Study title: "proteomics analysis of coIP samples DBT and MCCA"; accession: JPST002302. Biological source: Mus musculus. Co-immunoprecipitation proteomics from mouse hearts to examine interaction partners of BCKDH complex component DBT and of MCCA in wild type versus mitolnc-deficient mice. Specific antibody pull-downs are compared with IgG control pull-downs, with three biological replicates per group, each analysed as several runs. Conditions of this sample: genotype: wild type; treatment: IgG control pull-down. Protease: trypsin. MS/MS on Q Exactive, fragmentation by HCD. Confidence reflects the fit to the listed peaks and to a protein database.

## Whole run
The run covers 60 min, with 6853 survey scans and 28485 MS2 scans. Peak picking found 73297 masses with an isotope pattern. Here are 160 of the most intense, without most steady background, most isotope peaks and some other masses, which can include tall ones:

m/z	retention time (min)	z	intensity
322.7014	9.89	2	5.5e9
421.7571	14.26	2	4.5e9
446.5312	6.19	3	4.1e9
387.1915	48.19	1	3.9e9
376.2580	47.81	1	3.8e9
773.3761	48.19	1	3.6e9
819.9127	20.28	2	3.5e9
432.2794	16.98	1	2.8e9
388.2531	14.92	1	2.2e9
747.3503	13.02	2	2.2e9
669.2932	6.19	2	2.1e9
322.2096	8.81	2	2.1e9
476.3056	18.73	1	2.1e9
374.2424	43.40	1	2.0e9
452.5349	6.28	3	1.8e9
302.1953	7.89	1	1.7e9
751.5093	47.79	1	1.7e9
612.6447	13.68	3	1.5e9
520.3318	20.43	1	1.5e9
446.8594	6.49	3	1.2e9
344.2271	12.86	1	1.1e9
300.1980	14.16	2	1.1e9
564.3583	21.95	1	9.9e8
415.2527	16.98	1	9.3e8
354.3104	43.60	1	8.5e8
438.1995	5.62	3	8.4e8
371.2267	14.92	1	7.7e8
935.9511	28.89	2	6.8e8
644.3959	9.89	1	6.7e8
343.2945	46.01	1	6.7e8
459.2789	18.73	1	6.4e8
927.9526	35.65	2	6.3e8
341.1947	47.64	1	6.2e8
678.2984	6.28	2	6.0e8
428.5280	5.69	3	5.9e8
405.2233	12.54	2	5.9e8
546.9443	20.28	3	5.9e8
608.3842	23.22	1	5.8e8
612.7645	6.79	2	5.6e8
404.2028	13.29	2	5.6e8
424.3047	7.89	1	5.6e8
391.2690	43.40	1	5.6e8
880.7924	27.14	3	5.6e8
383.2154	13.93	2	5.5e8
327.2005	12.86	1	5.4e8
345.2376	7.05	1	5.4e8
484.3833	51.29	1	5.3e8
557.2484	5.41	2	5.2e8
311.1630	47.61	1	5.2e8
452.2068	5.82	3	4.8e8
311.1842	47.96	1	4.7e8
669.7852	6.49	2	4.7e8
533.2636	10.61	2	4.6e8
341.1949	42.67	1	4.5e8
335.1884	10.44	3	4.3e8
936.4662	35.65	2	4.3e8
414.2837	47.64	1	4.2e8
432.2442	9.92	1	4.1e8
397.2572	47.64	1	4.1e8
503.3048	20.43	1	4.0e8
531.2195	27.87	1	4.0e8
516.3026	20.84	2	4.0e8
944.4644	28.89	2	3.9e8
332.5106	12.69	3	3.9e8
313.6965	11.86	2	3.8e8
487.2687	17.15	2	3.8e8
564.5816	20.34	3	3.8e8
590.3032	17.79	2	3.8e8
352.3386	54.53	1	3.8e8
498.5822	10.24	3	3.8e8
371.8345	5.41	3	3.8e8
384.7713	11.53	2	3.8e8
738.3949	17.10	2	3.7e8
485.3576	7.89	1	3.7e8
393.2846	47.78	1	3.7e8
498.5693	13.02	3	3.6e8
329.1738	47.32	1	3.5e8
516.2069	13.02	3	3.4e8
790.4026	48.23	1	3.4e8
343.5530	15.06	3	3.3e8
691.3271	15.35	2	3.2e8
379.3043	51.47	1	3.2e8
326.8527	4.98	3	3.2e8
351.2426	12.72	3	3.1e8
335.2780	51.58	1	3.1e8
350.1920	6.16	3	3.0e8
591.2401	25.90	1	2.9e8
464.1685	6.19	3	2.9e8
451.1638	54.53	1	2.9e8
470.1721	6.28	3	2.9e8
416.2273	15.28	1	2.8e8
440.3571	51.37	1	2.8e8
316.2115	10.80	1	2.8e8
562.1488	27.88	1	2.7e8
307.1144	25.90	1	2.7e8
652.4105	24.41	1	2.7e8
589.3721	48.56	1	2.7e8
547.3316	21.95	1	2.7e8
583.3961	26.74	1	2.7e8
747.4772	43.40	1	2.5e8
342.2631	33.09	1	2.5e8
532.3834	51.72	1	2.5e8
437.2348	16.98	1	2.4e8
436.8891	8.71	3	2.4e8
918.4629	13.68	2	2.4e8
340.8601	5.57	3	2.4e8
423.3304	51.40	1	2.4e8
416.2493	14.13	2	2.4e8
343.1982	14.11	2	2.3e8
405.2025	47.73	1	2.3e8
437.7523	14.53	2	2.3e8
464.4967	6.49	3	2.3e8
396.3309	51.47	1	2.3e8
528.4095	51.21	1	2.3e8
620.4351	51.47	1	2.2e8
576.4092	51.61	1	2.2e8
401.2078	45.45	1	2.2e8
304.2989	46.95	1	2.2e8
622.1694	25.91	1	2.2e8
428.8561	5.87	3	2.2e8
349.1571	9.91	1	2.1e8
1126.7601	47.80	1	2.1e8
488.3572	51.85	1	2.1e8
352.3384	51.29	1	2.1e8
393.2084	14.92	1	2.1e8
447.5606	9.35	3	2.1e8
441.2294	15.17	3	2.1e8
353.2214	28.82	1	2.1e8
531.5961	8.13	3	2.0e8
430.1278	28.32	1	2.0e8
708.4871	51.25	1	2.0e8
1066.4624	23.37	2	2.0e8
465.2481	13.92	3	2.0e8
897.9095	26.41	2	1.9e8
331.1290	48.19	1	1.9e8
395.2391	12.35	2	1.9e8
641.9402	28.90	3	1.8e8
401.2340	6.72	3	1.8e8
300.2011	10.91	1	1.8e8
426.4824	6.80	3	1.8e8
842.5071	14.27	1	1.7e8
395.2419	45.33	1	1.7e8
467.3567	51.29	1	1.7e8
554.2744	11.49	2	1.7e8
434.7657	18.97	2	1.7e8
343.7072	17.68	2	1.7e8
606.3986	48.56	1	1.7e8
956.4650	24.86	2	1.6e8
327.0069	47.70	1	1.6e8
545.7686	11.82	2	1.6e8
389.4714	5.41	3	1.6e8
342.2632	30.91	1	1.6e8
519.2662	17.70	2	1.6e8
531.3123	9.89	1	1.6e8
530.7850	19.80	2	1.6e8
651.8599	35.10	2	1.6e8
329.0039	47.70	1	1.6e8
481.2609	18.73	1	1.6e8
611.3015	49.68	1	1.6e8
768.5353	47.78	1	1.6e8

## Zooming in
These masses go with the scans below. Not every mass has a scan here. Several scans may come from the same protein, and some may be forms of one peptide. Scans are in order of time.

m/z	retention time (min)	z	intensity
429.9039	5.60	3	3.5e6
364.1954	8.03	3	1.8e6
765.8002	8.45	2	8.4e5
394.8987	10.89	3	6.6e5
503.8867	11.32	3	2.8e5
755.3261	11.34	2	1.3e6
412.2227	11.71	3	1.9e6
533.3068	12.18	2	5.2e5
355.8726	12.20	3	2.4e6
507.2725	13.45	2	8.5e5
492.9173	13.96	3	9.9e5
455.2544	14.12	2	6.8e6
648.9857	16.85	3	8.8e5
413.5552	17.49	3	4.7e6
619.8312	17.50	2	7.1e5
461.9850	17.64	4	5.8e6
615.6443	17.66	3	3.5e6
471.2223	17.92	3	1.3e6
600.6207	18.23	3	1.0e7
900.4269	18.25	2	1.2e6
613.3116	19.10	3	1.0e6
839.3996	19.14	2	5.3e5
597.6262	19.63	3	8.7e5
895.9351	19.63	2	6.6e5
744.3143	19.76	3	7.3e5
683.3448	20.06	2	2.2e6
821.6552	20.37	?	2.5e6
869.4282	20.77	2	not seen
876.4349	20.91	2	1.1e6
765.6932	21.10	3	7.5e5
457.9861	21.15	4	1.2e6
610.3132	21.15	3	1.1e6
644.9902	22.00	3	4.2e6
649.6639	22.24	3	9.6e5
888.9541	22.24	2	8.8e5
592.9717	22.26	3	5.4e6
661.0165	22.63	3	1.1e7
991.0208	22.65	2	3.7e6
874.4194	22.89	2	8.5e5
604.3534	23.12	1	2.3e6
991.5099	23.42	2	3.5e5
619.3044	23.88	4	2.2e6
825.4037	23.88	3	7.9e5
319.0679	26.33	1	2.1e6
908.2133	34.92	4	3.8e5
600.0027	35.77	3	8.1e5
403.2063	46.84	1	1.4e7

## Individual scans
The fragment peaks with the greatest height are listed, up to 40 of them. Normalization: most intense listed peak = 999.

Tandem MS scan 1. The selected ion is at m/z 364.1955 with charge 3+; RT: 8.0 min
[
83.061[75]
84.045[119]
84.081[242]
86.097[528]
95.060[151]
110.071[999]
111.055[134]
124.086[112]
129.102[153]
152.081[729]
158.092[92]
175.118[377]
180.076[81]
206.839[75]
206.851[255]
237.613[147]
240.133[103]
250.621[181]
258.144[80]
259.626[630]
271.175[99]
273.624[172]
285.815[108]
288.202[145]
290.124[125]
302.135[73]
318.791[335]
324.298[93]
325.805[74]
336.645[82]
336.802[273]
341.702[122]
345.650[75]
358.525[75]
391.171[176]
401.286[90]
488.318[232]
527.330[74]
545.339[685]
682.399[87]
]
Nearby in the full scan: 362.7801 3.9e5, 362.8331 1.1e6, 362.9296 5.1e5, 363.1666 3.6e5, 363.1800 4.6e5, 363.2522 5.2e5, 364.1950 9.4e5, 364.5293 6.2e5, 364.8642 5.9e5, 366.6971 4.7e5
Peptide candidates:
- [Acetyl]-HQTHGSLLR (confidence 90%)
From: Basement membrane-specific heparan sulfate proteoglycan core protein (Hspg2, Q05793)
Identified fragments:
imm(H) 110.071
a_1 152.081
y_5 545.339
imm(L/I) 86.097
y_1 175.118
y_4 488.318
b_3-H2O 391.171
b_4^2 273.624
y_2 288.202
b_2-H2O 290.124
y_6^2 341.702
imm(Q-NH3) 84.045
GSL-H2O internal 240.133
y_2-NH3 271.175
y_1-NH3 158.092
y_3 401.286
y_6 682.399
b_6-H2O^2 336.645
b_1 180.076
GSL internal 258.144
b_6^2 345.650
y_5-H2O 527.330
b_5^2 302.135

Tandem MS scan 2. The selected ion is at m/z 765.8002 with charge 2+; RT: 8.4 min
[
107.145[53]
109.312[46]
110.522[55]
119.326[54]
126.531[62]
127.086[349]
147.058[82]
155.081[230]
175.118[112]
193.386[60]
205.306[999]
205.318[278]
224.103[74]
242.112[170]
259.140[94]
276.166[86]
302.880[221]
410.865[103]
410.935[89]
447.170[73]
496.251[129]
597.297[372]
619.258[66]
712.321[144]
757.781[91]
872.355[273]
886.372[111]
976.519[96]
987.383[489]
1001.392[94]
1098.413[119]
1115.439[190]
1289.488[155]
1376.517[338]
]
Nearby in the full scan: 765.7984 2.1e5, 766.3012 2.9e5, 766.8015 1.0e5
Peptide candidates: no reliable match

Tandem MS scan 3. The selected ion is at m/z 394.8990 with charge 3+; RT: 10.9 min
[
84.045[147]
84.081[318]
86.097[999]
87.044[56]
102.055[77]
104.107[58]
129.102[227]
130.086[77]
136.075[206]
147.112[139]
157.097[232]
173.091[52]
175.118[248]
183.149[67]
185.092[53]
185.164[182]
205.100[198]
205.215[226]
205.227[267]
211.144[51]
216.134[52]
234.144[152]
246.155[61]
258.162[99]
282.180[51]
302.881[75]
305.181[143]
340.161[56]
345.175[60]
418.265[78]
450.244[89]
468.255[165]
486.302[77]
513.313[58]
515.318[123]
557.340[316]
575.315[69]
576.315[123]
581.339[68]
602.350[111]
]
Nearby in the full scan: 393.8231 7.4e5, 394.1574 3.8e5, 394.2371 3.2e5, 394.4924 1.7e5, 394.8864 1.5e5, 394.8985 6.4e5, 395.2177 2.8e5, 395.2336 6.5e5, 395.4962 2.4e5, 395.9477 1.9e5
Peptide candidates:
- KAGGPGISPLASK (confidence 99%)
From: Obscurin (Obscn, A2AAJ9)
Identified fragments:
imm(L/I) 86.097
imm(K-NH3) 84.081
y_1-H2O 129.102
b_6 468.255
y_2 234.144
y_3 305.181
y_1 147.112
y_5 515.318
y_6 602.350
y_5^2 258.162
b_6-H2O 450.244
y_4 418.265
y_1-NH3 130.086
b_7 581.339
y_2-H2O 216.134
PLA internal 282.180

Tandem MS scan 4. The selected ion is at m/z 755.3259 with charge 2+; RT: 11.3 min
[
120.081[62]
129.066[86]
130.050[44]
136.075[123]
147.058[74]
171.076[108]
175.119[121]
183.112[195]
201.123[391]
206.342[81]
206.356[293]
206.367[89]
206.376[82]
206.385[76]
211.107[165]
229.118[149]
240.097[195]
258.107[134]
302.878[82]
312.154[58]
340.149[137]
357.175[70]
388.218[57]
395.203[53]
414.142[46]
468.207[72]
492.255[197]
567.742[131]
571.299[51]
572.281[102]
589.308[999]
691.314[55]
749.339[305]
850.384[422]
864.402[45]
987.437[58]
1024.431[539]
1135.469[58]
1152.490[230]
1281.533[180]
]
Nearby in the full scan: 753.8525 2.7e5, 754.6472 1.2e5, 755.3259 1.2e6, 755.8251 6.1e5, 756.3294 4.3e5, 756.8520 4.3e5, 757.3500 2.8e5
Peptide candidates:
- EVEQC[Propionamide]TC[Carbamidomethyl]PPGYR (confidence 90%)
From: Basement membrane-specific heparan sulfate proteoglycan core protein (Hspg2, Q05793)
Identified fragments:
y_5 589.308
y_8 1024.431
y_7 850.384
a_2 201.123
y_6 749.339
y_9 1152.490
y_4 492.255
EQ-H2O internal 240.097
y_10 1281.533
b_2-H2O 211.107
b_2 229.118
b_3-H2O 340.149
EQ internal 258.107
y_9-H2O^2 567.742
imm(Y) 136.075
y_1 175.119
y_5-NH3 572.281
b_4-H2O 468.207
VEQ internal 357.175
y_9-NH3 1135.469
y_3 395.203

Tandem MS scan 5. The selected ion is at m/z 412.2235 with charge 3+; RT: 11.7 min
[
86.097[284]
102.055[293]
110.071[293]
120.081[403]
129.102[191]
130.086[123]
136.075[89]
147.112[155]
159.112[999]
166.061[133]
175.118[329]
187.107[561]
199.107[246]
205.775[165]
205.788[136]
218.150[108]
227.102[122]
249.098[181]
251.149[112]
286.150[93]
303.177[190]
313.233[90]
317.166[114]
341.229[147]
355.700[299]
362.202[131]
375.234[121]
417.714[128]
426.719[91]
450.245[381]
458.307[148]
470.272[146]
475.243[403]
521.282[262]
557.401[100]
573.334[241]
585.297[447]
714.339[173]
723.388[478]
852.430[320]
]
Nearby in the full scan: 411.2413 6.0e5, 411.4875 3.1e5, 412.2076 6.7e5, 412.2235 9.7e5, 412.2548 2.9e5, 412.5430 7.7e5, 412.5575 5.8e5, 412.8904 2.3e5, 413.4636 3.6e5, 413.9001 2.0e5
Peptide candidates:
- SVVPQ[Deamidated]GGPHSLR (confidence 99%)
From: Basement membrane-specific heparan sulfate proteoglycan core protein (Hspg2, Q05793)
Identified fragments:
a_2 159.112
b_2 187.107
y_7 723.388
y_9^2 475.243
y_1 175.118
y_8 852.430
imm(H) 110.071
imm(L/I) 86.097
PQ[Deamidated]-CO internal 199.107
y_7^2 362.202
y_8-H2O^2 417.714
PQ[Deamidated] internal 227.102
y_3 375.234
y_9^3 317.166
y_8^2 426.719

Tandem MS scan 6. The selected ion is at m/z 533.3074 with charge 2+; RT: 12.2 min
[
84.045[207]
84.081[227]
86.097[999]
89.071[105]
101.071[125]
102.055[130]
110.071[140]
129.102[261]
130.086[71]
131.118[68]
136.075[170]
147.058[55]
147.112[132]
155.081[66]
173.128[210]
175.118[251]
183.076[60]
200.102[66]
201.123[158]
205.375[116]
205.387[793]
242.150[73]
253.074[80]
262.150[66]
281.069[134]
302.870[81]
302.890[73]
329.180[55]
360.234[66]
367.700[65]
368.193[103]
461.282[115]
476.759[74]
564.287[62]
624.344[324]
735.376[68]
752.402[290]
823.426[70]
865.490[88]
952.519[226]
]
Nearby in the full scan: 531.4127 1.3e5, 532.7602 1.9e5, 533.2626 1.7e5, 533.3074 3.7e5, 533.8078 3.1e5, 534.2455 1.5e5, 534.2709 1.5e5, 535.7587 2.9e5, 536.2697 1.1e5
Peptide candidates:
- ISLQYTGKR (confidence 99%)
From: Titin (Ttn, A2ASS6)
Identified fragments:
imm(L/I) 86.097
y_5 624.344
y_6 752.402
y_1 175.118
imm(K-NH3) 84.081
y_8 952.519
a_2 173.128
imm(Q-NH3) 84.045
imm(Y) 136.075
b_2 201.123
imm(Q) 101.071
y_4 461.282
y_6-NH3^2 368.193
y_7 865.490
y_8^2 476.759
LQ internal 242.150
y_6-NH3 735.376
y_3 360.234
y_6-H2O^2 367.700
SLQ internal 329.180

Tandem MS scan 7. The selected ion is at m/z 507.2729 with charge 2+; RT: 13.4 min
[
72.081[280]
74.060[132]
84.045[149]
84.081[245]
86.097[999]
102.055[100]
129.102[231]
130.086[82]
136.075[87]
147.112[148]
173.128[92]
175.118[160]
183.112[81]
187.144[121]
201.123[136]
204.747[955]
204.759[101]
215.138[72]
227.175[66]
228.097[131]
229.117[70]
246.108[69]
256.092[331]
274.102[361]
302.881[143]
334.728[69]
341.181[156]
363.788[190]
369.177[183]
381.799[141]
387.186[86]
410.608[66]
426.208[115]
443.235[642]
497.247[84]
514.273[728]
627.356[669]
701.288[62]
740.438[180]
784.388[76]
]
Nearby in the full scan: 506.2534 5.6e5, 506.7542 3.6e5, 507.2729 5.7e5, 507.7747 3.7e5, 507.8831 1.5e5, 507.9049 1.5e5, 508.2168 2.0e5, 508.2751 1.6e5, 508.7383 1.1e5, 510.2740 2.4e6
Peptide candidates:
- DGTLLAPGNR (confidence 99%)
From: Obscurin (Obscn, A2AAJ9)
Identified fragments:
imm(L/I) 86.097
y_5 514.273
y_6 627.356
y_4 443.235
b_3 274.102
b_3-H2O 256.092
b_4-H2O 369.177
y_7 740.438
y_1 175.118
imm(T) 74.060
TL-CO internal 187.144
y_4-NH3 426.208
b_4 387.186
y_5-NH3 497.247
TL internal 215.138
a_3 246.108
LL internal 227.175

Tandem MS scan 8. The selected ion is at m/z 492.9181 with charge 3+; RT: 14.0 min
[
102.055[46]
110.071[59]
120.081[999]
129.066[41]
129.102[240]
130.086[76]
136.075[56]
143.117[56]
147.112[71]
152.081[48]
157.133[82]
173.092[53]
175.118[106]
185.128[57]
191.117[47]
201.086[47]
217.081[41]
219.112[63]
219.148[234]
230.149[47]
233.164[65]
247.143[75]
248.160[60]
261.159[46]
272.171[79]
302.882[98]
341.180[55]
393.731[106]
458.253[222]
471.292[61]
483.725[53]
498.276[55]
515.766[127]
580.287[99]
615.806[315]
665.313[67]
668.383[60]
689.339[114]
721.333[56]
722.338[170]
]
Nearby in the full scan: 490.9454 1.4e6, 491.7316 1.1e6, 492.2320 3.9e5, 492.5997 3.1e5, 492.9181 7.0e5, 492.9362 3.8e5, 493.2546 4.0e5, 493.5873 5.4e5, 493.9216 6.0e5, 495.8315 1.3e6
Peptide candidates:
- VFAEN[Deamidated]ETGLSRPR (confidence 99%)
From: Titin (Ttn, A2ASS6)
Identified fragments:
imm(F) 120.081
y_11^2 615.806
a_2 219.148
y_8^2 458.253
y_9^2 515.766
y_12^2 689.339
y_1 175.118
y_7^2 393.731
y_10^2 580.287
y_2 272.171
b_2 247.143
FA internal 219.112
y_6-NH3 668.383
y_4-NH3 498.276
AE-CO internal 173.092
FA-CO internal 191.117
AE internal 201.086
imm(E) 102.055

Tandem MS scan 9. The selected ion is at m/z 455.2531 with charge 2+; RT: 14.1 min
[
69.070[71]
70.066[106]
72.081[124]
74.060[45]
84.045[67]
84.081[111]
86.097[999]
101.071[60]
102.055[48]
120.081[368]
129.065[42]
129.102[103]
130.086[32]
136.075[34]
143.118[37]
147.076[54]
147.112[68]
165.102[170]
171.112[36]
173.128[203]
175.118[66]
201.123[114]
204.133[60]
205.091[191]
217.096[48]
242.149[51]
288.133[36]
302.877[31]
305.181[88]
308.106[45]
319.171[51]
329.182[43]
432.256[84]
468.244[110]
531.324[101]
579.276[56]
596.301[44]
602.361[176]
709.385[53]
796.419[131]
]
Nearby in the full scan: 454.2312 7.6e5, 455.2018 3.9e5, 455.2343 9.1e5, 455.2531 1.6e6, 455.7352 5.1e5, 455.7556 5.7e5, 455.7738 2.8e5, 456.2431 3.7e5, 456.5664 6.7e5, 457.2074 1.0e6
Relative to scan 6, the neutral mass is about 156.11 Da lighter. The peaks in common include that scan's b_2. Shifted by that mass: that scan's y_4 to 305.181 (y_3 here), y_5 to 468.244 (y_4 here), y_6 to 596.301 (y_5 here), y_7 to 709.385 (y_6 here), y_8 to 796.419 (y_7 here).
Peptide candidates:
- ISLQYTGK (confidence 99%)
From: Titin (Ttn, A2ASS6)
Identified fragments:
imm(L/I) 86.097
a_2 173.128
y_7 796.419
b_2 201.123
imm(K-NH3) 84.081
y_4 468.244
y_1-H2O 129.102
y_3 305.181
y_1 147.112
imm(Q-NH3) 84.045
imm(Q) 101.071
y_2 204.133
y_5-NH3 579.276
y_6 709.385
LQ internal 242.149
imm(T) 74.060
y_5 596.301
SLQ internal 329.182
imm(Y) 136.075
y_1-NH3 130.086

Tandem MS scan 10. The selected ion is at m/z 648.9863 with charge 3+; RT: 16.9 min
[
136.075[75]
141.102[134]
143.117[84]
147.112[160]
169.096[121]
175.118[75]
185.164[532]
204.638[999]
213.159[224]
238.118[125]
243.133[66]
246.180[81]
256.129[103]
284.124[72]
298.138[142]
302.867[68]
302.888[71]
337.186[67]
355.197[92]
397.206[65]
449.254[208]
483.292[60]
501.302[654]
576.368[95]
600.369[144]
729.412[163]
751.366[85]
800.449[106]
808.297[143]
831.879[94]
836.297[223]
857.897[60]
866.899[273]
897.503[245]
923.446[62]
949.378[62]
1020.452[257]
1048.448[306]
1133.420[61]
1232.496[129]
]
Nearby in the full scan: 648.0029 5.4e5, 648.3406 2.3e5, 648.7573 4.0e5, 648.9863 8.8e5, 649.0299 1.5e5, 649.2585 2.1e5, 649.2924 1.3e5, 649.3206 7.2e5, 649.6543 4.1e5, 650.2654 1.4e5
Peptide candidates:
- VLAC[Carbamidomethyl]NAGGPGEPAEVPGTVK and a sodium ion in place of a proton (+21.982 Da), position not fixed by the fragments (confidence 90%)
From: Titin (Ttn, A2ASS6)
Identified fragments:
y_5 501.302
a_2 185.164
b_11 1048.448
y_18^2 866.899
a_11 1020.452
y_9 897.503
b_2 213.159
y_9^2 449.254
y_7 729.412
y_1 147.112
y_6 600.369
PAE internal 298.138
PA-CO internal 141.102
PGT-H2O internal 238.118
PA internal 169.096
y_8 800.449
PGT internal 256.129
VPGT internal 355.197
y_16^2 751.366
y_2 246.180
PAEV internal 397.206
y_19^2 923.446
y_5-H2O 483.292
y_18-H2O^2 857.897

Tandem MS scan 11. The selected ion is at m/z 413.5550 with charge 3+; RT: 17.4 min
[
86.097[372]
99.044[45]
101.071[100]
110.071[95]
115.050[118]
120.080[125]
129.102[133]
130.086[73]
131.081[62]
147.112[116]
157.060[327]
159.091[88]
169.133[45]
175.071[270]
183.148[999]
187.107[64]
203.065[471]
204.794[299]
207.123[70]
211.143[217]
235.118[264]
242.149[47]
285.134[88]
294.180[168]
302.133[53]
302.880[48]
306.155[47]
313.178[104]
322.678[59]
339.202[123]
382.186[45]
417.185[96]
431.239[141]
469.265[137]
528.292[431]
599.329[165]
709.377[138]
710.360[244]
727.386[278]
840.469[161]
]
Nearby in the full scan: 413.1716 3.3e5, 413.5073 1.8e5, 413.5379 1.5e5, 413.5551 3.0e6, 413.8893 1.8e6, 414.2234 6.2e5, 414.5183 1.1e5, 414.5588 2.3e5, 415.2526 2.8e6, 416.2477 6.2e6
Peptide candidates:
- SDVPIQAPHFK (confidence 99%)
From: Titin (Ttn, A2ASS6)
Identified fragments:
PI-CO internal 183.148
b_2 203.065
y_4 528.292
imm(L/I) 86.097
y_6 727.386
a_2 175.071
PH internal 235.118
y_6-NH3 710.360
PI internal 211.143
y_2 294.180
y_5 599.329
y_7 840.469
y_3 431.239
y_8^2 469.265
y_1-H2O 129.102
imm(F) 120.080
PIQ internal 339.202
y_1 147.112
y_8^3 313.178
imm(Q) 101.071
imm(H) 110.071
HF internal 285.134
y_1-NH3 130.086
PH-CO internal 207.123
b_3 302.133
APH internal 306.155
IQ internal 242.149
PHF internal 382.186

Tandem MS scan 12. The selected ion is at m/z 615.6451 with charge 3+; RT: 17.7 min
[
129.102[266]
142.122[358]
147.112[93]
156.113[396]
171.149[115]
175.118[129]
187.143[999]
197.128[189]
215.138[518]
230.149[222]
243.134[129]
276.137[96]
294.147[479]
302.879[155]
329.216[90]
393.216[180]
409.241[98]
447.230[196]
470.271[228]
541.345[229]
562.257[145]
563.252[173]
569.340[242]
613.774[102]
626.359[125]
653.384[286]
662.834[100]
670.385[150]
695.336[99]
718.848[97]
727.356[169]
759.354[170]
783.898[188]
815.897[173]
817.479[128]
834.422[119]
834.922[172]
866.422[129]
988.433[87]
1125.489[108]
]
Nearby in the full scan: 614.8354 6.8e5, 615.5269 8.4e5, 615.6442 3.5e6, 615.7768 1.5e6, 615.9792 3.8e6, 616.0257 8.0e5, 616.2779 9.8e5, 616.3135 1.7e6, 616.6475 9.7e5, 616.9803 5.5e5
Peptide candidates:
- ITIENTEHYTHLVM[Oxidation]K (confidence 90%)
From: Titin (Ttn, A2ASS6)
Identified fragments:
a_2 187.143
b_2 215.138
y_2 294.147
y_1-H2O 129.102
y_2-CH4SO 230.149
b_2-H2O 197.128
y_13-CH4SO^2 783.898
y_3 393.216
y_13^2 815.897
y_14-CH4SO^2 iso1 834.922
y_12^2 759.354
y_12-CH4SO^2 727.356
y_14^2 866.422
y_14-CH4SO^2 834.422
y_2-H2O 276.137
y_1 147.112
y_3-CH4SO 329.216

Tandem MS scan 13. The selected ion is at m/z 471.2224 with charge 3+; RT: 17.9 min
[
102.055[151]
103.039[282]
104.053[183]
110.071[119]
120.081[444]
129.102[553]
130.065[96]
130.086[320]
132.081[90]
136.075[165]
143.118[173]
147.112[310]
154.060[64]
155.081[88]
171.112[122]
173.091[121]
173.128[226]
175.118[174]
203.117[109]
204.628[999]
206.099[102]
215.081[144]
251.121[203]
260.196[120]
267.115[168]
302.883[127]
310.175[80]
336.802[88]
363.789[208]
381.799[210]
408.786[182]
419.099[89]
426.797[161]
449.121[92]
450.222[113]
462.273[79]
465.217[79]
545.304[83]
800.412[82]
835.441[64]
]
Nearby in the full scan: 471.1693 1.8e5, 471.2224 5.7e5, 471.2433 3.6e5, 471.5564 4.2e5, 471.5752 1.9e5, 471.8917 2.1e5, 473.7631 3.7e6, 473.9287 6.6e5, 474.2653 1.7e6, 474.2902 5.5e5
Peptide candidates:
- M[Oxidation]FGLM[Oxidation]NSHAMLK (confidence 90%)
From: Basement membrane-specific heparan sulfate proteoglycan core protein (Hspg2, Q05793)
Identified fragments:
y_1-H2O 129.102
imm(F) 120.081
y_1-NH3 130.086
y_1 147.112
imm(M) 104.053
a_2 267.115
y_2 260.196
imm(H) 110.071
y_7 800.412
y_4 462.273
b_4 465.217

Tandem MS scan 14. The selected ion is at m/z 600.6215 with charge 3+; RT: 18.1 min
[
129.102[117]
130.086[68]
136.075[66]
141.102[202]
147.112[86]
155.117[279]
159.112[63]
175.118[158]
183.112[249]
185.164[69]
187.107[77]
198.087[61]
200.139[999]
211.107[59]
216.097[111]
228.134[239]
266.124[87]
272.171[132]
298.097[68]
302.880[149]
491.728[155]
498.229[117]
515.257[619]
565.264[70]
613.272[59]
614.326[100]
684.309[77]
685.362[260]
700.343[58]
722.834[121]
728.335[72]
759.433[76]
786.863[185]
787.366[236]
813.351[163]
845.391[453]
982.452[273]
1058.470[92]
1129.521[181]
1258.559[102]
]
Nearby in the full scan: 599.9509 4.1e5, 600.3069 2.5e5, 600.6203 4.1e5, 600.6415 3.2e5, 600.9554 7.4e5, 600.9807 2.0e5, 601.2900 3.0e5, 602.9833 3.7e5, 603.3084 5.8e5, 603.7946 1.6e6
Peptide candidates:
- NIGASVEFHC[Carbamidomethyl]AVPNER (confidence 99%)
From: Basement membrane-specific heparan sulfate proteoglycan core protein (Hspg2, Q05793)
Identified fragments:
a_2 200.139
y_4 515.257
y_7 845.391
y_8 982.452
y_6 685.362
b_2 228.134
y_14^2 iso1 787.366
y_14^2 786.863
y_9 1129.521
y_1 175.118
y_8^2 491.728
y_12^2 722.834
y_4-NH3 498.229
GAS internal 216.097
y_10 1258.559
y_5 614.326
SV internal 187.107
y_9^2 565.264
HC[Carbamidomethyl] internal 298.097
SV-CO internal 159.112
GAS-H2O internal 198.087
b_2-NH3 211.107

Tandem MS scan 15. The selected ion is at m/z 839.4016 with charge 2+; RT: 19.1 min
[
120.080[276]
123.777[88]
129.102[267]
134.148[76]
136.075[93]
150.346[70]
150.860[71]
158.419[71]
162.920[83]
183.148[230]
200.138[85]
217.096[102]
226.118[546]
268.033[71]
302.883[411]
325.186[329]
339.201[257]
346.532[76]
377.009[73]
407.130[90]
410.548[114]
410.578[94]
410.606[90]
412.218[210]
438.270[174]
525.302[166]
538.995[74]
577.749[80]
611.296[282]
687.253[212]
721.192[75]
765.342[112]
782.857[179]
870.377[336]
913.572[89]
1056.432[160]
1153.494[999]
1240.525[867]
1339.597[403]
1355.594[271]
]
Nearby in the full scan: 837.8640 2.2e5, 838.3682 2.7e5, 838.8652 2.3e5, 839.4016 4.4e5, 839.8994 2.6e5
Peptide candidates:
- LPQVSPADSGDYVC[Carbamidomethyl]R[Methyl] (confidence 80%)
- LPQVSPADSGD[Methyl]YVC[Carbamidomethyl]R (confidence 5%)
The doubt is over which residue is modified.
From: a variant or close relative of Basement membrane-specific heparan sulfate proteoglycan core protein (Hspg2, Q05793)
Identified fragments under the best match:
y_10 1153.494
y_11 1240.525
PQ internal 226.118
y_12 1339.597
y_7 870.377
PQV internal 325.186
y_4 611.296
b_3 339.201
a_2 183.148
PQVS internal 412.218
y_14^2 782.857
b_4 438.270
b_5 525.302
y_9 1056.432
imm(Y) 136.075

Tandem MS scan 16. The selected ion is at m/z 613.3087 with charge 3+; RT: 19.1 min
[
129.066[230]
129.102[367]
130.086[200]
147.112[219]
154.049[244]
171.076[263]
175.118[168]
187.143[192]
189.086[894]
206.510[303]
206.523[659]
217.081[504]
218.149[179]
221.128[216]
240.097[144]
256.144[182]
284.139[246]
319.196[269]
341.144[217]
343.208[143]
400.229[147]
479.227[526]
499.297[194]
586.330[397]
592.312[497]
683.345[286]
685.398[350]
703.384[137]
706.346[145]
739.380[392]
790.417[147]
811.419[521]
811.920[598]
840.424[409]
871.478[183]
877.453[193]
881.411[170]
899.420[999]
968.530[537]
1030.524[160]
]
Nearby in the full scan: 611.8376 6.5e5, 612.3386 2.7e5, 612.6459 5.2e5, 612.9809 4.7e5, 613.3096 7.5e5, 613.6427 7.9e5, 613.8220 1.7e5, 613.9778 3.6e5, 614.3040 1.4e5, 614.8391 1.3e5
Peptide candidates:
- SQ[Deamidated]SVRPGADVTFIC[Carbamidomethyl]TAK (confidence 98%)
From: Basement membrane-specific heparan sulfate proteoglycan core protein (Hspg2, Q05793)
Identified fragments:
b_9 899.420
a_2 189.086
y_15^2 iso1 811.920
y_4 479.227
y_15^2 811.419
b_2 217.081
y_5 592.312
y_7 840.424
y_6 739.380
y_1-H2O 129.102
y_3 319.196
GA internal 129.066
y_1 147.112
PGAD internal 341.144
y_1-NH3 130.086
y_2 218.149
b_9-H2O 881.411
SVR internal 343.208

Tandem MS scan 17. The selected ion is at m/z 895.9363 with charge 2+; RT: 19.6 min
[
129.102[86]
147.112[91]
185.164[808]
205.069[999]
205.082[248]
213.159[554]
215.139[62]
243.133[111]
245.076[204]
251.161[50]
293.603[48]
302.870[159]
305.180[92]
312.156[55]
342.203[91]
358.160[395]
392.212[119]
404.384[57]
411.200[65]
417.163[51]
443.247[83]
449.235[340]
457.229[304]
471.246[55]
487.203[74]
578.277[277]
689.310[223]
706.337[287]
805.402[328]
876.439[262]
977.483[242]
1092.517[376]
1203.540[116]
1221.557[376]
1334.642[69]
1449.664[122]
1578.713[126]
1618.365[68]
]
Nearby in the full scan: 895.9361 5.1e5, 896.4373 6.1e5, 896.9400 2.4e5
Peptide candidates:
- VIEDLEDTAVQEGSSAK (confidence 99%)
From: Obscurin (Obscn, A2AAJ9)
Identified fragments:
a_2 185.164
b_2 213.159
IED internal 358.160
y_11 1092.517
y_12 1221.557
y_5 449.235
y_8 805.402
b_4 457.229
y_7 706.337
y_6 578.277
y_9 876.439
y_10 977.483
y_7-NH3 689.310
ED internal 245.076
y_15 1578.713
y_14 1449.664
y_4 392.212
y_12-H2O 1203.540
IE internal 243.133
y_3 305.180
y_1 147.112
b_3 342.203
y_1-H2O 129.102
EDLE internal 487.203
y_13 1334.642
IE-CO internal 215.139
IEDL internal 471.246
EDTA internal 417.163

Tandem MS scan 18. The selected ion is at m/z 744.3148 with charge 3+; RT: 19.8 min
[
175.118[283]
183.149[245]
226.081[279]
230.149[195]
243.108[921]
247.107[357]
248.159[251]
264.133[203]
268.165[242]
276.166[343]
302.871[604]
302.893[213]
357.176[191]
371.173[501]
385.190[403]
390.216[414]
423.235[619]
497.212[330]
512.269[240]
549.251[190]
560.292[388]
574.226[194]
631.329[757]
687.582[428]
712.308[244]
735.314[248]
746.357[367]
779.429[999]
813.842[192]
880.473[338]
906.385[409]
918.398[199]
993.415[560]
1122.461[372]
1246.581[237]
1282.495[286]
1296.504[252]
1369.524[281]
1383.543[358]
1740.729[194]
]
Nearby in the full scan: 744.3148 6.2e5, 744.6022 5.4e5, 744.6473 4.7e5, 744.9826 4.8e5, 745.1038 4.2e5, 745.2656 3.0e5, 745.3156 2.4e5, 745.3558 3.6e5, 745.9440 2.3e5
Peptide candidates:
- C[Carbamidomethyl]PIGYSGLSC[Carbamidomethyl]E[Methyl]SC[Carbamidomethyl]DAHFTR (confidence 55%)
From: Basement membrane-specific heparan sulfate proteoglycan core protein (Hspg2, Q05793), if the peptide is right
Identified fragments:
y_5 631.329
y_3 423.235
y_8 993.415
b_3 371.173
y_7 906.385
y_4 560.292
y_6 746.357
y_11 1383.543
y_2 276.166
y_8^2 497.212
y_1 175.118
y_10 1296.504
b_7 735.314
PIG internal 268.165

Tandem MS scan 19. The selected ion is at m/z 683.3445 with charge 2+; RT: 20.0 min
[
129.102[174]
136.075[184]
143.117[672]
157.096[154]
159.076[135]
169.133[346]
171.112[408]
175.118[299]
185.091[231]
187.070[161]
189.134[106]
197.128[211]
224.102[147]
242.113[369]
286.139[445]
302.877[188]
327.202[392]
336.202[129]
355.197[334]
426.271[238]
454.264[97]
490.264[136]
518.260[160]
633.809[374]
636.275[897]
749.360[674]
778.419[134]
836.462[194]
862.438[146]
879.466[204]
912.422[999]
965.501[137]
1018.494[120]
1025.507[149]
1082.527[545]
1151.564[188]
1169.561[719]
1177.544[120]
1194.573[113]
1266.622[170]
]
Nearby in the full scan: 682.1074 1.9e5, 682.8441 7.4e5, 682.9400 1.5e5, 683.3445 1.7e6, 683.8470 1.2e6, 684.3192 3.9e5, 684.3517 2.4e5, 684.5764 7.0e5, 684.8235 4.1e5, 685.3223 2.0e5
Peptide candidates:
- VPSGLYLGTC[Carbamidomethyl]E[Methyl]R (confidence 70%)
- VPSGLYLGTC[Carbamidomethyl]ER[Methyl] (confidence 20%)
The doubt is over which residue is modified.
From: Basement membrane-specific heparan sulfate proteoglycan core protein (Hspg2, Q05793)
Identified fragments under the best match:
y_7 912.422
y_5 636.275
y_10 1169.561
y_6 749.360
GL-CO internal 143.117
y_9 1082.527
GL internal 171.112
y_11^2 633.809
PSG internal 242.113
a_2 169.133
PSGL internal 355.197
y_1 175.118
a_5 426.271
PS internal 185.091
b_2 197.128
imm(Y) 136.075
y_11 1266.622
PSGLY internal 518.260
PS-CO internal 157.096
y_8 1025.507
PSG-H2O internal 224.102
GT internal 159.076
b_5 454.264

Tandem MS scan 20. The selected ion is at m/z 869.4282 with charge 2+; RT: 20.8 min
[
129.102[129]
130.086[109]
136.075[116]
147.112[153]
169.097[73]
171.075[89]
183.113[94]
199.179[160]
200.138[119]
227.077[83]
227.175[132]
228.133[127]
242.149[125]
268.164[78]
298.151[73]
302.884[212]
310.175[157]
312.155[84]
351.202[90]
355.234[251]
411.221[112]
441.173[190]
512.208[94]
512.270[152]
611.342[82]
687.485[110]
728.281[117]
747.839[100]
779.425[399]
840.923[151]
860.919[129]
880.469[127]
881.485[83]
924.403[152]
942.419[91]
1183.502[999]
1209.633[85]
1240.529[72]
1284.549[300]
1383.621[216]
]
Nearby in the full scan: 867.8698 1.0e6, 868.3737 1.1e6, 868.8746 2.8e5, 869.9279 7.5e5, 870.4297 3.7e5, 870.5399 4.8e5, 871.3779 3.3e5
Peptide candidates:
- LLQVTPTDSGEYVC[Carbamidomethyl]R (confidence 90%)
From: a variant or close relative of Basement membrane-specific heparan sulfate proteoglycan core protein (Hspg2, Q05793)
Identified fragments:
y_10 1183.502
y_11 1284.549
b_3 355.234
y_12 1383.621
a_2 199.179
b_2 227.175
precursor-NH3^2 860.919
imm(Y) 136.075

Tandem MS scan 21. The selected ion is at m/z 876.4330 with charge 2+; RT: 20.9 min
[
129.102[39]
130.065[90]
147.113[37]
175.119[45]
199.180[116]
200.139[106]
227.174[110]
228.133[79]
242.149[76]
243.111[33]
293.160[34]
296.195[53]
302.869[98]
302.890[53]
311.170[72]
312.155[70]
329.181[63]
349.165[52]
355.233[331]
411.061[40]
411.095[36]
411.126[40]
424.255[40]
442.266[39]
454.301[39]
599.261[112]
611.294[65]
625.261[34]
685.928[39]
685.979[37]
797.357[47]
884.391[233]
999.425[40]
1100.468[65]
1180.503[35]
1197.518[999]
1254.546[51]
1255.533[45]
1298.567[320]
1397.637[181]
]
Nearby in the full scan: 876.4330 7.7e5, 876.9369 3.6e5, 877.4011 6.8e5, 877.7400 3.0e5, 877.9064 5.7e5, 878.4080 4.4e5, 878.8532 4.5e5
Against scan 20, this peptide measures about 14.01 Da heavier. Recurring here: scan 20's b_2 and b_3. Shifted by that mass: scan 20's y_10 to 1197.518, y_11 to 1298.567, y_12 to 1397.637.
Peptide candidates:
- LLQVTPTDSGEYVC[Propionamide]R (confidence 90%)
From: a variant or close relative of Basement membrane-specific heparan sulfate proteoglycan core protein (Hspg2, Q05793)
Identified fragments:
y_10 1197.518
b_3 355.233
y_11 1298.567
y_7 884.391
y_12 1397.637
a_2 199.180
y_10^2 599.261
b_2 227.174
QV-CO internal 200.139
QV internal 228.133
LQ internal 242.149
QVT-H2O internal 311.170
y_4 611.294
y_9 1100.468
QVT internal 329.181
y_2 349.165
y_6 797.357
y_1 175.119
y_8 999.425
LQVT internal 442.266
b_4 454.301
y_10-NH3 1180.503

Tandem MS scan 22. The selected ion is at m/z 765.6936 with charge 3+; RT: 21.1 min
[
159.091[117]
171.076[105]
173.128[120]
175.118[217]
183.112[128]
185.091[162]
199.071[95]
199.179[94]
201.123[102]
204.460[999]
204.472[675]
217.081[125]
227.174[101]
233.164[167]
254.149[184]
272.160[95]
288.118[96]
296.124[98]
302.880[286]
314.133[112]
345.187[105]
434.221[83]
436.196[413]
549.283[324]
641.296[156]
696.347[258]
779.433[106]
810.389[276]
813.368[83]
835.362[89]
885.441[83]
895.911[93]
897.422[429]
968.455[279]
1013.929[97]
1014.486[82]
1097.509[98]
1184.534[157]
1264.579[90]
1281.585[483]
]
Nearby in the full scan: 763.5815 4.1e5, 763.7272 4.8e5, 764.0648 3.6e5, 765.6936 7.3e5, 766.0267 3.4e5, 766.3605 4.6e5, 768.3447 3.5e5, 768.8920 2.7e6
Peptide candidates:
- VTAVNAAGNSEPSEASNFISC[Propionamide]R (confidence 75%)
From: Titin (Ttn, A2ASS6), if the peptide is right
Identified fragments:
y_11 1281.585
y_7 897.422
y_3 436.196
y_4 549.283
y_8 968.455
y_6 810.389
y_5 696.347
y_1 175.118
b_3-H2O 254.149
PS internal 185.091
y_10 1184.534
y_11^2 641.296
b_2-H2O 183.112
SE internal 217.081
a_2 173.128
SEP internal 314.133
b_2 201.123
SEP-H2O internal 296.124
y_9 1097.509
SEA internal 288.118
b_3 272.160
SE-H2O internal 199.071
b_10 885.441
b_11 1014.486

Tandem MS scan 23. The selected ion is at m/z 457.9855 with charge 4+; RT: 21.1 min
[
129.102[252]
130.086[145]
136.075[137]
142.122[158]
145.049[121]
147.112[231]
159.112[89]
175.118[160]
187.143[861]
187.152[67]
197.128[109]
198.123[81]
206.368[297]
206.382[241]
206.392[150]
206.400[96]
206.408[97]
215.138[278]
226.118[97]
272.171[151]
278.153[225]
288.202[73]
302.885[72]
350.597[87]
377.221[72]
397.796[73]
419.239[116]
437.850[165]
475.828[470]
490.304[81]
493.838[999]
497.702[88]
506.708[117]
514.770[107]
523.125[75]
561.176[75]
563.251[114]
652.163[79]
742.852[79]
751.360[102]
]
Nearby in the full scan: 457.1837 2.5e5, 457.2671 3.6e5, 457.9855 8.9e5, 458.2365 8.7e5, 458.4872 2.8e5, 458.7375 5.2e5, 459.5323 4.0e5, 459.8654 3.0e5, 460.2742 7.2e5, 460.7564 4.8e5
Against scan 12, this peptide measures about 16.00 Da lighter. Shared peaks include scan 12's b_2 and y_1. Moved by the same mass, divided by the ion's charge: that scan's y_2 to 278.153, y_3 to 377.221, y_12^2 to 751.360.
Peptide candidates:
- ITIENTEHYTHLVMK (confidence 99%)
From: Titin (Ttn, A2ASS6)
Identified fragments:
a_2 187.143
b_2 215.138
y_1-H2O 129.102
y_1 147.112
y_2 278.153
y_1-NH3 130.086
imm(Y) 136.075
b_2-H2O 197.128
y_8^2 514.770
y_12^2 751.360
y_4 490.304
y_3 377.221

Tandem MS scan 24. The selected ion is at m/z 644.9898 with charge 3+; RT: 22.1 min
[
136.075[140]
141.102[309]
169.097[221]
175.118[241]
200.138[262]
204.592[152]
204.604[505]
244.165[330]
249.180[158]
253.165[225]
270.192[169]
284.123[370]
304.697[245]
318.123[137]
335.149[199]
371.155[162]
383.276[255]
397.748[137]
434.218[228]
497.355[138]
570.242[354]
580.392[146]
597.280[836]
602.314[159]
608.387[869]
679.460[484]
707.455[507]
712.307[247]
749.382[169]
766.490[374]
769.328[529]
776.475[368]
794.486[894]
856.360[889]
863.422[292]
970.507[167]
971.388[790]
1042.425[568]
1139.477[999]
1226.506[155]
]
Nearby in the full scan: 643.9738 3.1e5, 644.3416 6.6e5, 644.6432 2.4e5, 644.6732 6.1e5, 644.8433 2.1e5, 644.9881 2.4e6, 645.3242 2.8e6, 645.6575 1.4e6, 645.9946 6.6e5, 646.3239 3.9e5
Peptide candidates:
- LRLPQVSPADSGDYVC[Carbamidomethyl]R (confidence 99%)
From: a variant or close relative of Basement membrane-specific heparan sulfate proteoglycan core protein (Hspg2, Q05793)
Identified fragments:
y_10 1139.477
b_7 794.486
y_7 856.360
b_5 608.387
y_4 597.280
y_8 971.388
y_9 1042.425
y_6 769.328
b_6 707.455
a_6 679.460
a_7 766.490
PAD internal 284.123
b_7-H2O 776.475
y_10^2 570.242
PA-CO internal 141.102
b_3 383.276
y_5 712.307
b_5^2 304.697
y_1 175.118
y_3 434.218
b_2-NH3 253.165
PA internal 169.097
y_2 335.149
b_2 270.192
SPAD internal 371.155
y_11 1226.506
a_5 580.392
imm(Y) 136.075
y_2-NH3 318.123
b_7^2 397.748

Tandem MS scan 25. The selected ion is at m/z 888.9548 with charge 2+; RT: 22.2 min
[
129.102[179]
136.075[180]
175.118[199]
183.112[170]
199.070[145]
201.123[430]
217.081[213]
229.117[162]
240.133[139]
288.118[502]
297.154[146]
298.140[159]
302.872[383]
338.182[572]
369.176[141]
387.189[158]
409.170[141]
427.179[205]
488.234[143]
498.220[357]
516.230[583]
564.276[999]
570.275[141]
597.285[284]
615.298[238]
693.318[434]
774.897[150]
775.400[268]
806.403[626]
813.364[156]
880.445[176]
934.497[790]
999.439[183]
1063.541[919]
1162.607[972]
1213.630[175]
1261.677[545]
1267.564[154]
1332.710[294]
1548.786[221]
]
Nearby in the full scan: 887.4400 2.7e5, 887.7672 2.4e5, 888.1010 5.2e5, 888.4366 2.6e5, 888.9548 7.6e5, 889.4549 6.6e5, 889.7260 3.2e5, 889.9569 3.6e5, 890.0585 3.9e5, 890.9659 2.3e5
Peptide candidates:
- EVSEAVVEKLEPEYR (confidence 99%)
From: Basement membrane-specific heparan sulfate proteoglycan core protein (Hspg2, Q05793)
Identified fragments:
y_4 564.276
y_9 1162.607
y_8 1063.541
y_7 934.497
y_6 806.403
b_5 516.230
y_2 338.182
y_10 1261.677
SEA internal 288.118
y_5 693.318
a_2 201.123
b_5-H2O 498.220
y_11 1332.710
b_6-H2O 597.285
y_13^2 iso1 775.400
b_6 615.298
y_13 1548.786
SE internal 217.081
b_4-H2O 427.179
y_1 175.118
imm(Y) 136.075
precursor-NH3^2 880.445
b_11 1213.630
b_2 229.117
b_3-H2O 298.140
VSEA internal 387.189
y_13^2 774.897
SE-H2O internal 199.070
a_5 488.234

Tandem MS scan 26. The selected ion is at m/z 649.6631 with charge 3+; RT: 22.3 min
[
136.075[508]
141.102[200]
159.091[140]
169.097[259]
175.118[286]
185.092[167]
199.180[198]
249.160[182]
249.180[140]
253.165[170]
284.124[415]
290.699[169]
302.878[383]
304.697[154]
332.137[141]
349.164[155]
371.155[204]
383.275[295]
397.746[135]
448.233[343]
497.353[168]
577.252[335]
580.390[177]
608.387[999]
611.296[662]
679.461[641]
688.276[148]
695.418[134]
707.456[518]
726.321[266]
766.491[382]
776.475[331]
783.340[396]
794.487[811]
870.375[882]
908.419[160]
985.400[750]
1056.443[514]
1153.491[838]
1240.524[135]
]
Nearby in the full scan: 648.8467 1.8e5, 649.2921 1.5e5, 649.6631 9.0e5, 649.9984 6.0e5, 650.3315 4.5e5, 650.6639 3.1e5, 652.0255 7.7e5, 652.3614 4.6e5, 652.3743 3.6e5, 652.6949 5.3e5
Compared with scan 24, this peptide measures about 14.02 Da heavier. The peaks in common include scan 24's b_3, b_5, b_5^2, b_6, b_7, b_7^2 and y_1. Moved by the same mass: scan 24's y_2 to 349.164, y_3 to 448.233, y_4 to 611.296, y_5 to 726.321, y_6 to 783.340.
Peptide candidates:
- LRLPQVSPADSGDYVC[Propionamide]R (confidence 90%)
From: a variant or close relative of Basement membrane-specific heparan sulfate proteoglycan core protein (Hspg2, Q05793)
Identified fragments:
b_5 608.387
y_7 870.375
y_10 1153.491
b_7 794.487
y_8 985.400
y_4 611.296
a_6 679.461
b_6 707.456
y_9 1056.443
imm(Y) 136.075
PAD internal 284.124
y_6 783.340
a_7 766.491
y_3 448.233
y_10^2 577.252
b_7-H2O 776.475
b_3 383.275
y_1 175.118
y_5 726.321
PA internal 169.097
SPAD internal 371.155
PA-CO internal 141.102
a_5 580.390
b_2-NH3 253.165
SP internal 185.092
y_2 349.164
b_5^2 304.697
y_2-NH3 332.137
b_7^2 397.746
y_11 1240.524

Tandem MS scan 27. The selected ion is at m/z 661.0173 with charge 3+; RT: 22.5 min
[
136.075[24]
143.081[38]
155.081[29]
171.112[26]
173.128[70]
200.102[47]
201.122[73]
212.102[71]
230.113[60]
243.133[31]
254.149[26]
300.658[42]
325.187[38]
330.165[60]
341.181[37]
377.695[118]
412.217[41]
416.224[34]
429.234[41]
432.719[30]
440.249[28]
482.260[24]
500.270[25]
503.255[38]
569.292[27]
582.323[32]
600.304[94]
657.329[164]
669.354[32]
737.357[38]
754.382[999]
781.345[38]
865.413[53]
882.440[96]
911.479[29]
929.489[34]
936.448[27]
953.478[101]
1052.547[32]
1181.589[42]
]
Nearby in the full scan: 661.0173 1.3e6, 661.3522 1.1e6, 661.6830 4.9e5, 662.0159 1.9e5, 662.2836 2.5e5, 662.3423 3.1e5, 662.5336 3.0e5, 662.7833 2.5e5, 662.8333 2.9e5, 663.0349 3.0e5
Peptide candidates:
- AASISAVSLEVAQPGPSSGPR (confidence 99%)
From: a variant or close relative of Basement membrane-specific heparan sulfate proteoglycan core protein (Hspg2, Q05793)
Identified fragments:
y_8 754.382
y_7 657.329
y_8^2 377.695
y_10 953.478
y_9 882.440
y_6 600.304
SI internal 201.122
b_3-H2O 212.102
SI-CO internal 173.128
b_3 230.113
SLE internal 330.165
y_9-NH3 865.413
y_4-NH3^2 200.102
y_6^2 300.658
y_12 1181.589
VSLE internal 429.234
b_5-H2O 412.217
y_5 503.255
y_8-NH3 737.357
b_2 143.081
b_4-H2O 325.187
b_10 929.489
y_4 416.224
b_8-H2O 669.354
y_11 1052.547
b_7-H2O 582.323
LE internal 243.133
y_9-H2O^2 432.719
b_10-H2O 911.479
PG internal 155.081
y_10-NH3 936.448
AV internal 171.112

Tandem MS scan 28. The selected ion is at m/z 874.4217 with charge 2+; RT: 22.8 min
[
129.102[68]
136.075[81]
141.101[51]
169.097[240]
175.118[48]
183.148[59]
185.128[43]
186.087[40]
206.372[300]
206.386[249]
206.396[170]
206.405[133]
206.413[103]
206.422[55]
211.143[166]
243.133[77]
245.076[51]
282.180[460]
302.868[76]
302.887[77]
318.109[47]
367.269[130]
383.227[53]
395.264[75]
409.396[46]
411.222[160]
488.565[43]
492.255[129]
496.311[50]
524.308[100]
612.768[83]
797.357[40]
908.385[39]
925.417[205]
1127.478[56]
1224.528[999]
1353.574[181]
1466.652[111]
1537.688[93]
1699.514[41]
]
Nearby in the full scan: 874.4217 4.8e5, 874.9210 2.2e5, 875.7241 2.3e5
Peptide candidates:
- LPAIEPSDQGQ[Deamidated]YLC[Carbamidomethyl]R (confidence 90%)
From: Basement membrane-specific heparan sulfate proteoglycan core protein (Hspg2, Q05793)
Identified fragments:
y_10 1224.528
b_3 282.180
PA internal 169.097
y_7 925.417
y_11 1353.574
b_2 211.143
PAIE internal 411.222
a_4 367.269
y_12 1466.652
b_5 524.308
y_13 1537.688
y_10^2 612.768
imm(Y) 136.075
IE internal 243.133
b_4 395.264
a_2 183.148
y_9 1127.478
PA-CO internal 141.101
a_5 496.311
y_1 175.118
AI internal 185.128
y_6 797.357
QG internal 186.087
y_7-NH3 908.385

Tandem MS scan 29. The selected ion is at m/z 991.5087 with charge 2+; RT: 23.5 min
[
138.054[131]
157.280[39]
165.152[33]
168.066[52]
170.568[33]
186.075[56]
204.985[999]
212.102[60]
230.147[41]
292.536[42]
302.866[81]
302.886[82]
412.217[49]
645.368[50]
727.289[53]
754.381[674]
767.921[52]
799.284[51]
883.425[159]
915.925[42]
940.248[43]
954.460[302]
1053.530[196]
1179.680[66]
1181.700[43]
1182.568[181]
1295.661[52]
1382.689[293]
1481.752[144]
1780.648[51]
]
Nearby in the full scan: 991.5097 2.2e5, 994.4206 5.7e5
Against scan 27, this peptide measures about 0.97 Da heavier. Recurring here: that scan's y_8. Shifted by that mass: scan 27's y_9 to 883.425, y_10 to 954.460, y_11 to 1053.530, y_12 to 1182.568.
Peptide candidates:
- AASISAVSLEVAQ[Deamidated]PGPSSGPR (confidence 90%)
From: a variant or close relative of Basement membrane-specific heparan sulfate proteoglycan core protein (Hspg2, Q05793)
Identified fragments:
y_8 754.381
y_10 954.460
y_11 1053.530
y_12 1182.568
y_9 883.425
y_15 1481.752
b_3-H2O 212.102
y_13 1295.661
b_5-H2O 412.217

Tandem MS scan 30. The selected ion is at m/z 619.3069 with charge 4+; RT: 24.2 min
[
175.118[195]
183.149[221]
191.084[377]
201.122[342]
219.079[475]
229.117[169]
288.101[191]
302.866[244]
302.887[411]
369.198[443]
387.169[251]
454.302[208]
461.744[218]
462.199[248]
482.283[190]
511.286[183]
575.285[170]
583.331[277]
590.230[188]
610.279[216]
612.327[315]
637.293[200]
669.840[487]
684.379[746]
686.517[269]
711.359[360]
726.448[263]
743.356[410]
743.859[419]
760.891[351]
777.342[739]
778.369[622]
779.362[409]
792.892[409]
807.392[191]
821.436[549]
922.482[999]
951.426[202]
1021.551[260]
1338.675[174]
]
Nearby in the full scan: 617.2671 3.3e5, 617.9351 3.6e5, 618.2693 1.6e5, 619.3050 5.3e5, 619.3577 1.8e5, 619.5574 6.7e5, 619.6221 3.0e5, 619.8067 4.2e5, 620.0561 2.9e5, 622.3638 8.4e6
Peptide candidates:
- M[Oxidation]ASVGLSDIVM[Oxidation]DTTVTHTTIHGR (confidence 99%)
From: Basement membrane-specific heparan sulfate proteoglycan core protein (Hspg2, Q05793)
Identified fragments:
y_8 922.482
y_6 684.379
b_8 777.342
y_7 821.436
y_12^2 669.840
b_2 219.079
y_3 369.198
y_13^2 iso1 743.859
y_13^2 743.356
y_14^2 792.892
a_2 191.084
y_13-CH4SO^2 711.359
y_14-CH4SO^2 760.891
LS internal 201.122
y_11^2 612.327
y_5 583.331
y_9 1021.551
b_4-H2O 387.169
b_5 462.199
y_8^2 461.744
y_1 175.118
b_3-H2O 288.101
y_4 482.283
b_6-CH4SO 511.286
y_12 1338.675
b_6 575.285
DI internal 229.117

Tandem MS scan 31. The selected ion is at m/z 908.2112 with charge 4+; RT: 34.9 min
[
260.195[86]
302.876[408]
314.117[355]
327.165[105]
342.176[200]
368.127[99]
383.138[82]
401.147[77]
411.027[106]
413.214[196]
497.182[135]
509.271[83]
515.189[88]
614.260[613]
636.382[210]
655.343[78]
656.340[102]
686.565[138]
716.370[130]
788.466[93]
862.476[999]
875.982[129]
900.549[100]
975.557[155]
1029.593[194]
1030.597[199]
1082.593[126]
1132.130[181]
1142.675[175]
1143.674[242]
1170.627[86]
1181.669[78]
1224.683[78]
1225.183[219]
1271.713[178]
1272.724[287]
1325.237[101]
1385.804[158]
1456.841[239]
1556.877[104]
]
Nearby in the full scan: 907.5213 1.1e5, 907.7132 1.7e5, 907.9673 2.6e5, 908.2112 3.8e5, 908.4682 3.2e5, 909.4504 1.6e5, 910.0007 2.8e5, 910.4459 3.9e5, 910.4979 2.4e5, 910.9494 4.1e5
Peptide candidates: unidentified

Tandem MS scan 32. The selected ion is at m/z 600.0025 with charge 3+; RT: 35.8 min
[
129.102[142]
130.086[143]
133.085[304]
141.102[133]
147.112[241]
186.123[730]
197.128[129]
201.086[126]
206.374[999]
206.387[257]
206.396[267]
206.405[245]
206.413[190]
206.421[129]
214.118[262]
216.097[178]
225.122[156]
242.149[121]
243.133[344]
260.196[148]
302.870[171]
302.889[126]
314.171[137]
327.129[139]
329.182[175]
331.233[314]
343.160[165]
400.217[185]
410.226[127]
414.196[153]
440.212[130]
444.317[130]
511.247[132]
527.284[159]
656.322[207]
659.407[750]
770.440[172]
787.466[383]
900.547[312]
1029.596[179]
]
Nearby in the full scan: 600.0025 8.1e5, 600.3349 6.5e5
Peptide candidates:
- NVQ[Deamidated]ALEIELQSQLALK (confidence 90%)
- N[Deamidated]VQALEIELQSQLALK (confidence 5%)
The doubt is over which residue is modified.
From: Keratin, type I cytoskeletal 10 (KRT10, P13645, Homo sapiens) (or a close relative), a common contaminant
Identified fragments under the best match:
y_6 659.407
a_2 186.123
y_7 787.466
LE internal 243.133
y_3 331.233
y_8 900.547
b_2 214.118
y_1 147.112
b_6 656.322
SQLA internal 400.217
y_9 1029.596
QS internal 216.097
LQS internal 329.182
y_7-NH3 770.440
b_3 343.160
b_5 527.284
LE-H2O internal 225.122
b_4 414.196
y_2 260.196
y_1-NH3 130.086
y_1-H2O 129.102
Q[Deamidated]AL internal 314.171
y_4 444.317
Q[Deamidated]A internal 201.086
LQ internal 242.149

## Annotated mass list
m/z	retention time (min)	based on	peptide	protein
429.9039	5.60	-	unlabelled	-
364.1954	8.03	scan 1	[Acetyl]-HQTHGSLLR	Hspg2
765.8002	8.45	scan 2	unlabelled	-
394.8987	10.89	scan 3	KAGGPGISPLASK	Obscn
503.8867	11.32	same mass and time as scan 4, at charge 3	EVEQC[Propionamide]TC[Carbamidomethyl]PPGYR	Hspg2
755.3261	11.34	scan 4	EVEQC[Propionamide]TC[Carbamidomethyl]PPGYR	Hspg2
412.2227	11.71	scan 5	SVVPQ[Deamidated]GGPHSLR	Hspg2
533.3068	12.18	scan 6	ISLQYTGKR	Ttn
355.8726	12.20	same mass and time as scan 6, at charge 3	ISLQYTGKR	Ttn
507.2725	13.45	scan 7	DGTLLAPGNR	Obscn
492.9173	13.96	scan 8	VFAEN[Deamidated]ETGLSRPR	Ttn
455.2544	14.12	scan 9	ISLQYTGK	Ttn
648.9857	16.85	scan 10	VLAC[Carbamidomethyl]NAGGPGEPAEVPGTVK with a sodium ion in place of a proton (+21.982 Da); the site is not settled	Ttn
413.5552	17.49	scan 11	SDVPIQAPHFK	Ttn
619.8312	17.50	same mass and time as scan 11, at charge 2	SDVPIQAPHFK	Ttn
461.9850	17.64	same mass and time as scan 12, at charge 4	ITIENTEHYTHLVM[Oxidation]K	Ttn
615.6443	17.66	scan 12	ITIENTEHYTHLVM[Oxidation]K	Ttn
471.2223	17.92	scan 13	M[Oxidation]FGLM[Oxidation]NSHAMLK	Hspg2
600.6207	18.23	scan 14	NIGASVEFHC[Carbamidomethyl]AVPNER	Hspg2
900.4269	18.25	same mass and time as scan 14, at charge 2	NIGASVEFHC[Carbamidomethyl]AVPNER	Hspg2
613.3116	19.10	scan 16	SQ[Deamidated]SVRPGADVTFIC[Carbamidomethyl]TAK	Hspg2
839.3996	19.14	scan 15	LPQVSPADSGDYVC[Carbamidomethyl]R[Methyl] (site uncertain)	a variant or close relative of Hspg2
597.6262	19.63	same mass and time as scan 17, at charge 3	VIEDLEDTAVQEGSSAK	Obscn
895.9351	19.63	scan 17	VIEDLEDTAVQEGSSAK	Obscn
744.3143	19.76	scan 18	C[Carbamidomethyl]PIGYSGLSC[Carbamidomethyl]E[Methyl]SC[Carbamidomethyl]DAHFTR (uncertain)	Hspg2, if the peptide is right
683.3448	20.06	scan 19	VPSGLYLGTC[Carbamidomethyl]E[Methyl]R (site uncertain)	Hspg2
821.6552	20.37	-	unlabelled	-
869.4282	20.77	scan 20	LLQVTPTDSGEYVC[Carbamidomethyl]R	a variant or close relative of Hspg2
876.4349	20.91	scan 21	LLQVTPTDSGEYVC[Propionamide]R	a variant or close relative of Hspg2
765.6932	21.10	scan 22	VTAVNAAGNSEPSEASNFISC[Propionamide]R (uncertain)	Ttn, if the peptide is right
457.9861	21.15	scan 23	ITIENTEHYTHLVMK	Ttn
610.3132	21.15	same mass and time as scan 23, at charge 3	ITIENTEHYTHLVMK	Ttn
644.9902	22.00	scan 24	LRLPQVSPADSGDYVC[Carbamidomethyl]R	a variant or close relative of Hspg2
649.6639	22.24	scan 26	LRLPQVSPADSGDYVC[Propionamide]R	a variant or close relative of Hspg2
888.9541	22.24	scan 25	EVSEAVVEKLEPEYR	Hspg2
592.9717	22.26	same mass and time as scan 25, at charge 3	EVSEAVVEKLEPEYR	Hspg2
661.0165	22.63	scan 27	AASISAVSLEVAQPGPSSGPR	a variant or close relative of Hspg2
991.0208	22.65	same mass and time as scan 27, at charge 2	AASISAVSLEVAQPGPSSGPR	a variant or close relative of Hspg2
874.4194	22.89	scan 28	LPAIEPSDQGQ[Deamidated]YLC[Carbamidomethyl]R	Hspg2
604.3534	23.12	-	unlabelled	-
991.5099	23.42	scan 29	AASISAVSLEVAQ[Deamidated]PGPSSGPR	a variant or close relative of Hspg2
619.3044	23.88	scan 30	M[Oxidation]ASVGLSDIVM[Oxidation]DTTVTHTTIHGR	Hspg2
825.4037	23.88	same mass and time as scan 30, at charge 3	M[Oxidation]ASVGLSDIVM[Oxidation]DTTVTHTTIHGR	Hspg2
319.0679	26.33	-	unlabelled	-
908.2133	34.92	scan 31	unlabelled	-
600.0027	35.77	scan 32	NVQ[Deamidated]ALEIELQSQLALK (site uncertain)	KRT10 of Homo sapiens (or a close relative), a contaminant
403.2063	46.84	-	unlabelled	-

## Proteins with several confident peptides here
- Scans 1, 4, 5, 13, 14, 15, 16, 19, 20, 21, 24, 25, 26, 27, 28, 29 and 30: 14 peptides of Basement membrane-specific heparan sulfate proteoglycan core protein (Hspg2, Q05793) or of its close relatives. Scan 18 may belong here too.
- Scans 3, 7 and 17: 3 peptides of Obscurin (Obscn, A2AAJ9). These scans cover residues 3439-3455, 5771-5783 and 7093-7102 of its 8886 residues.
- Scans 6, 8, 9, 10, 11, 12 and 23: 6 peptides of Titin (Ttn, A2ASS6). These scans cover residues 30883-30891, 31896-31915, 32294-32306, 32464-32478 and 32710-32720 of its 35213 residues. Scan 22 may belong here too.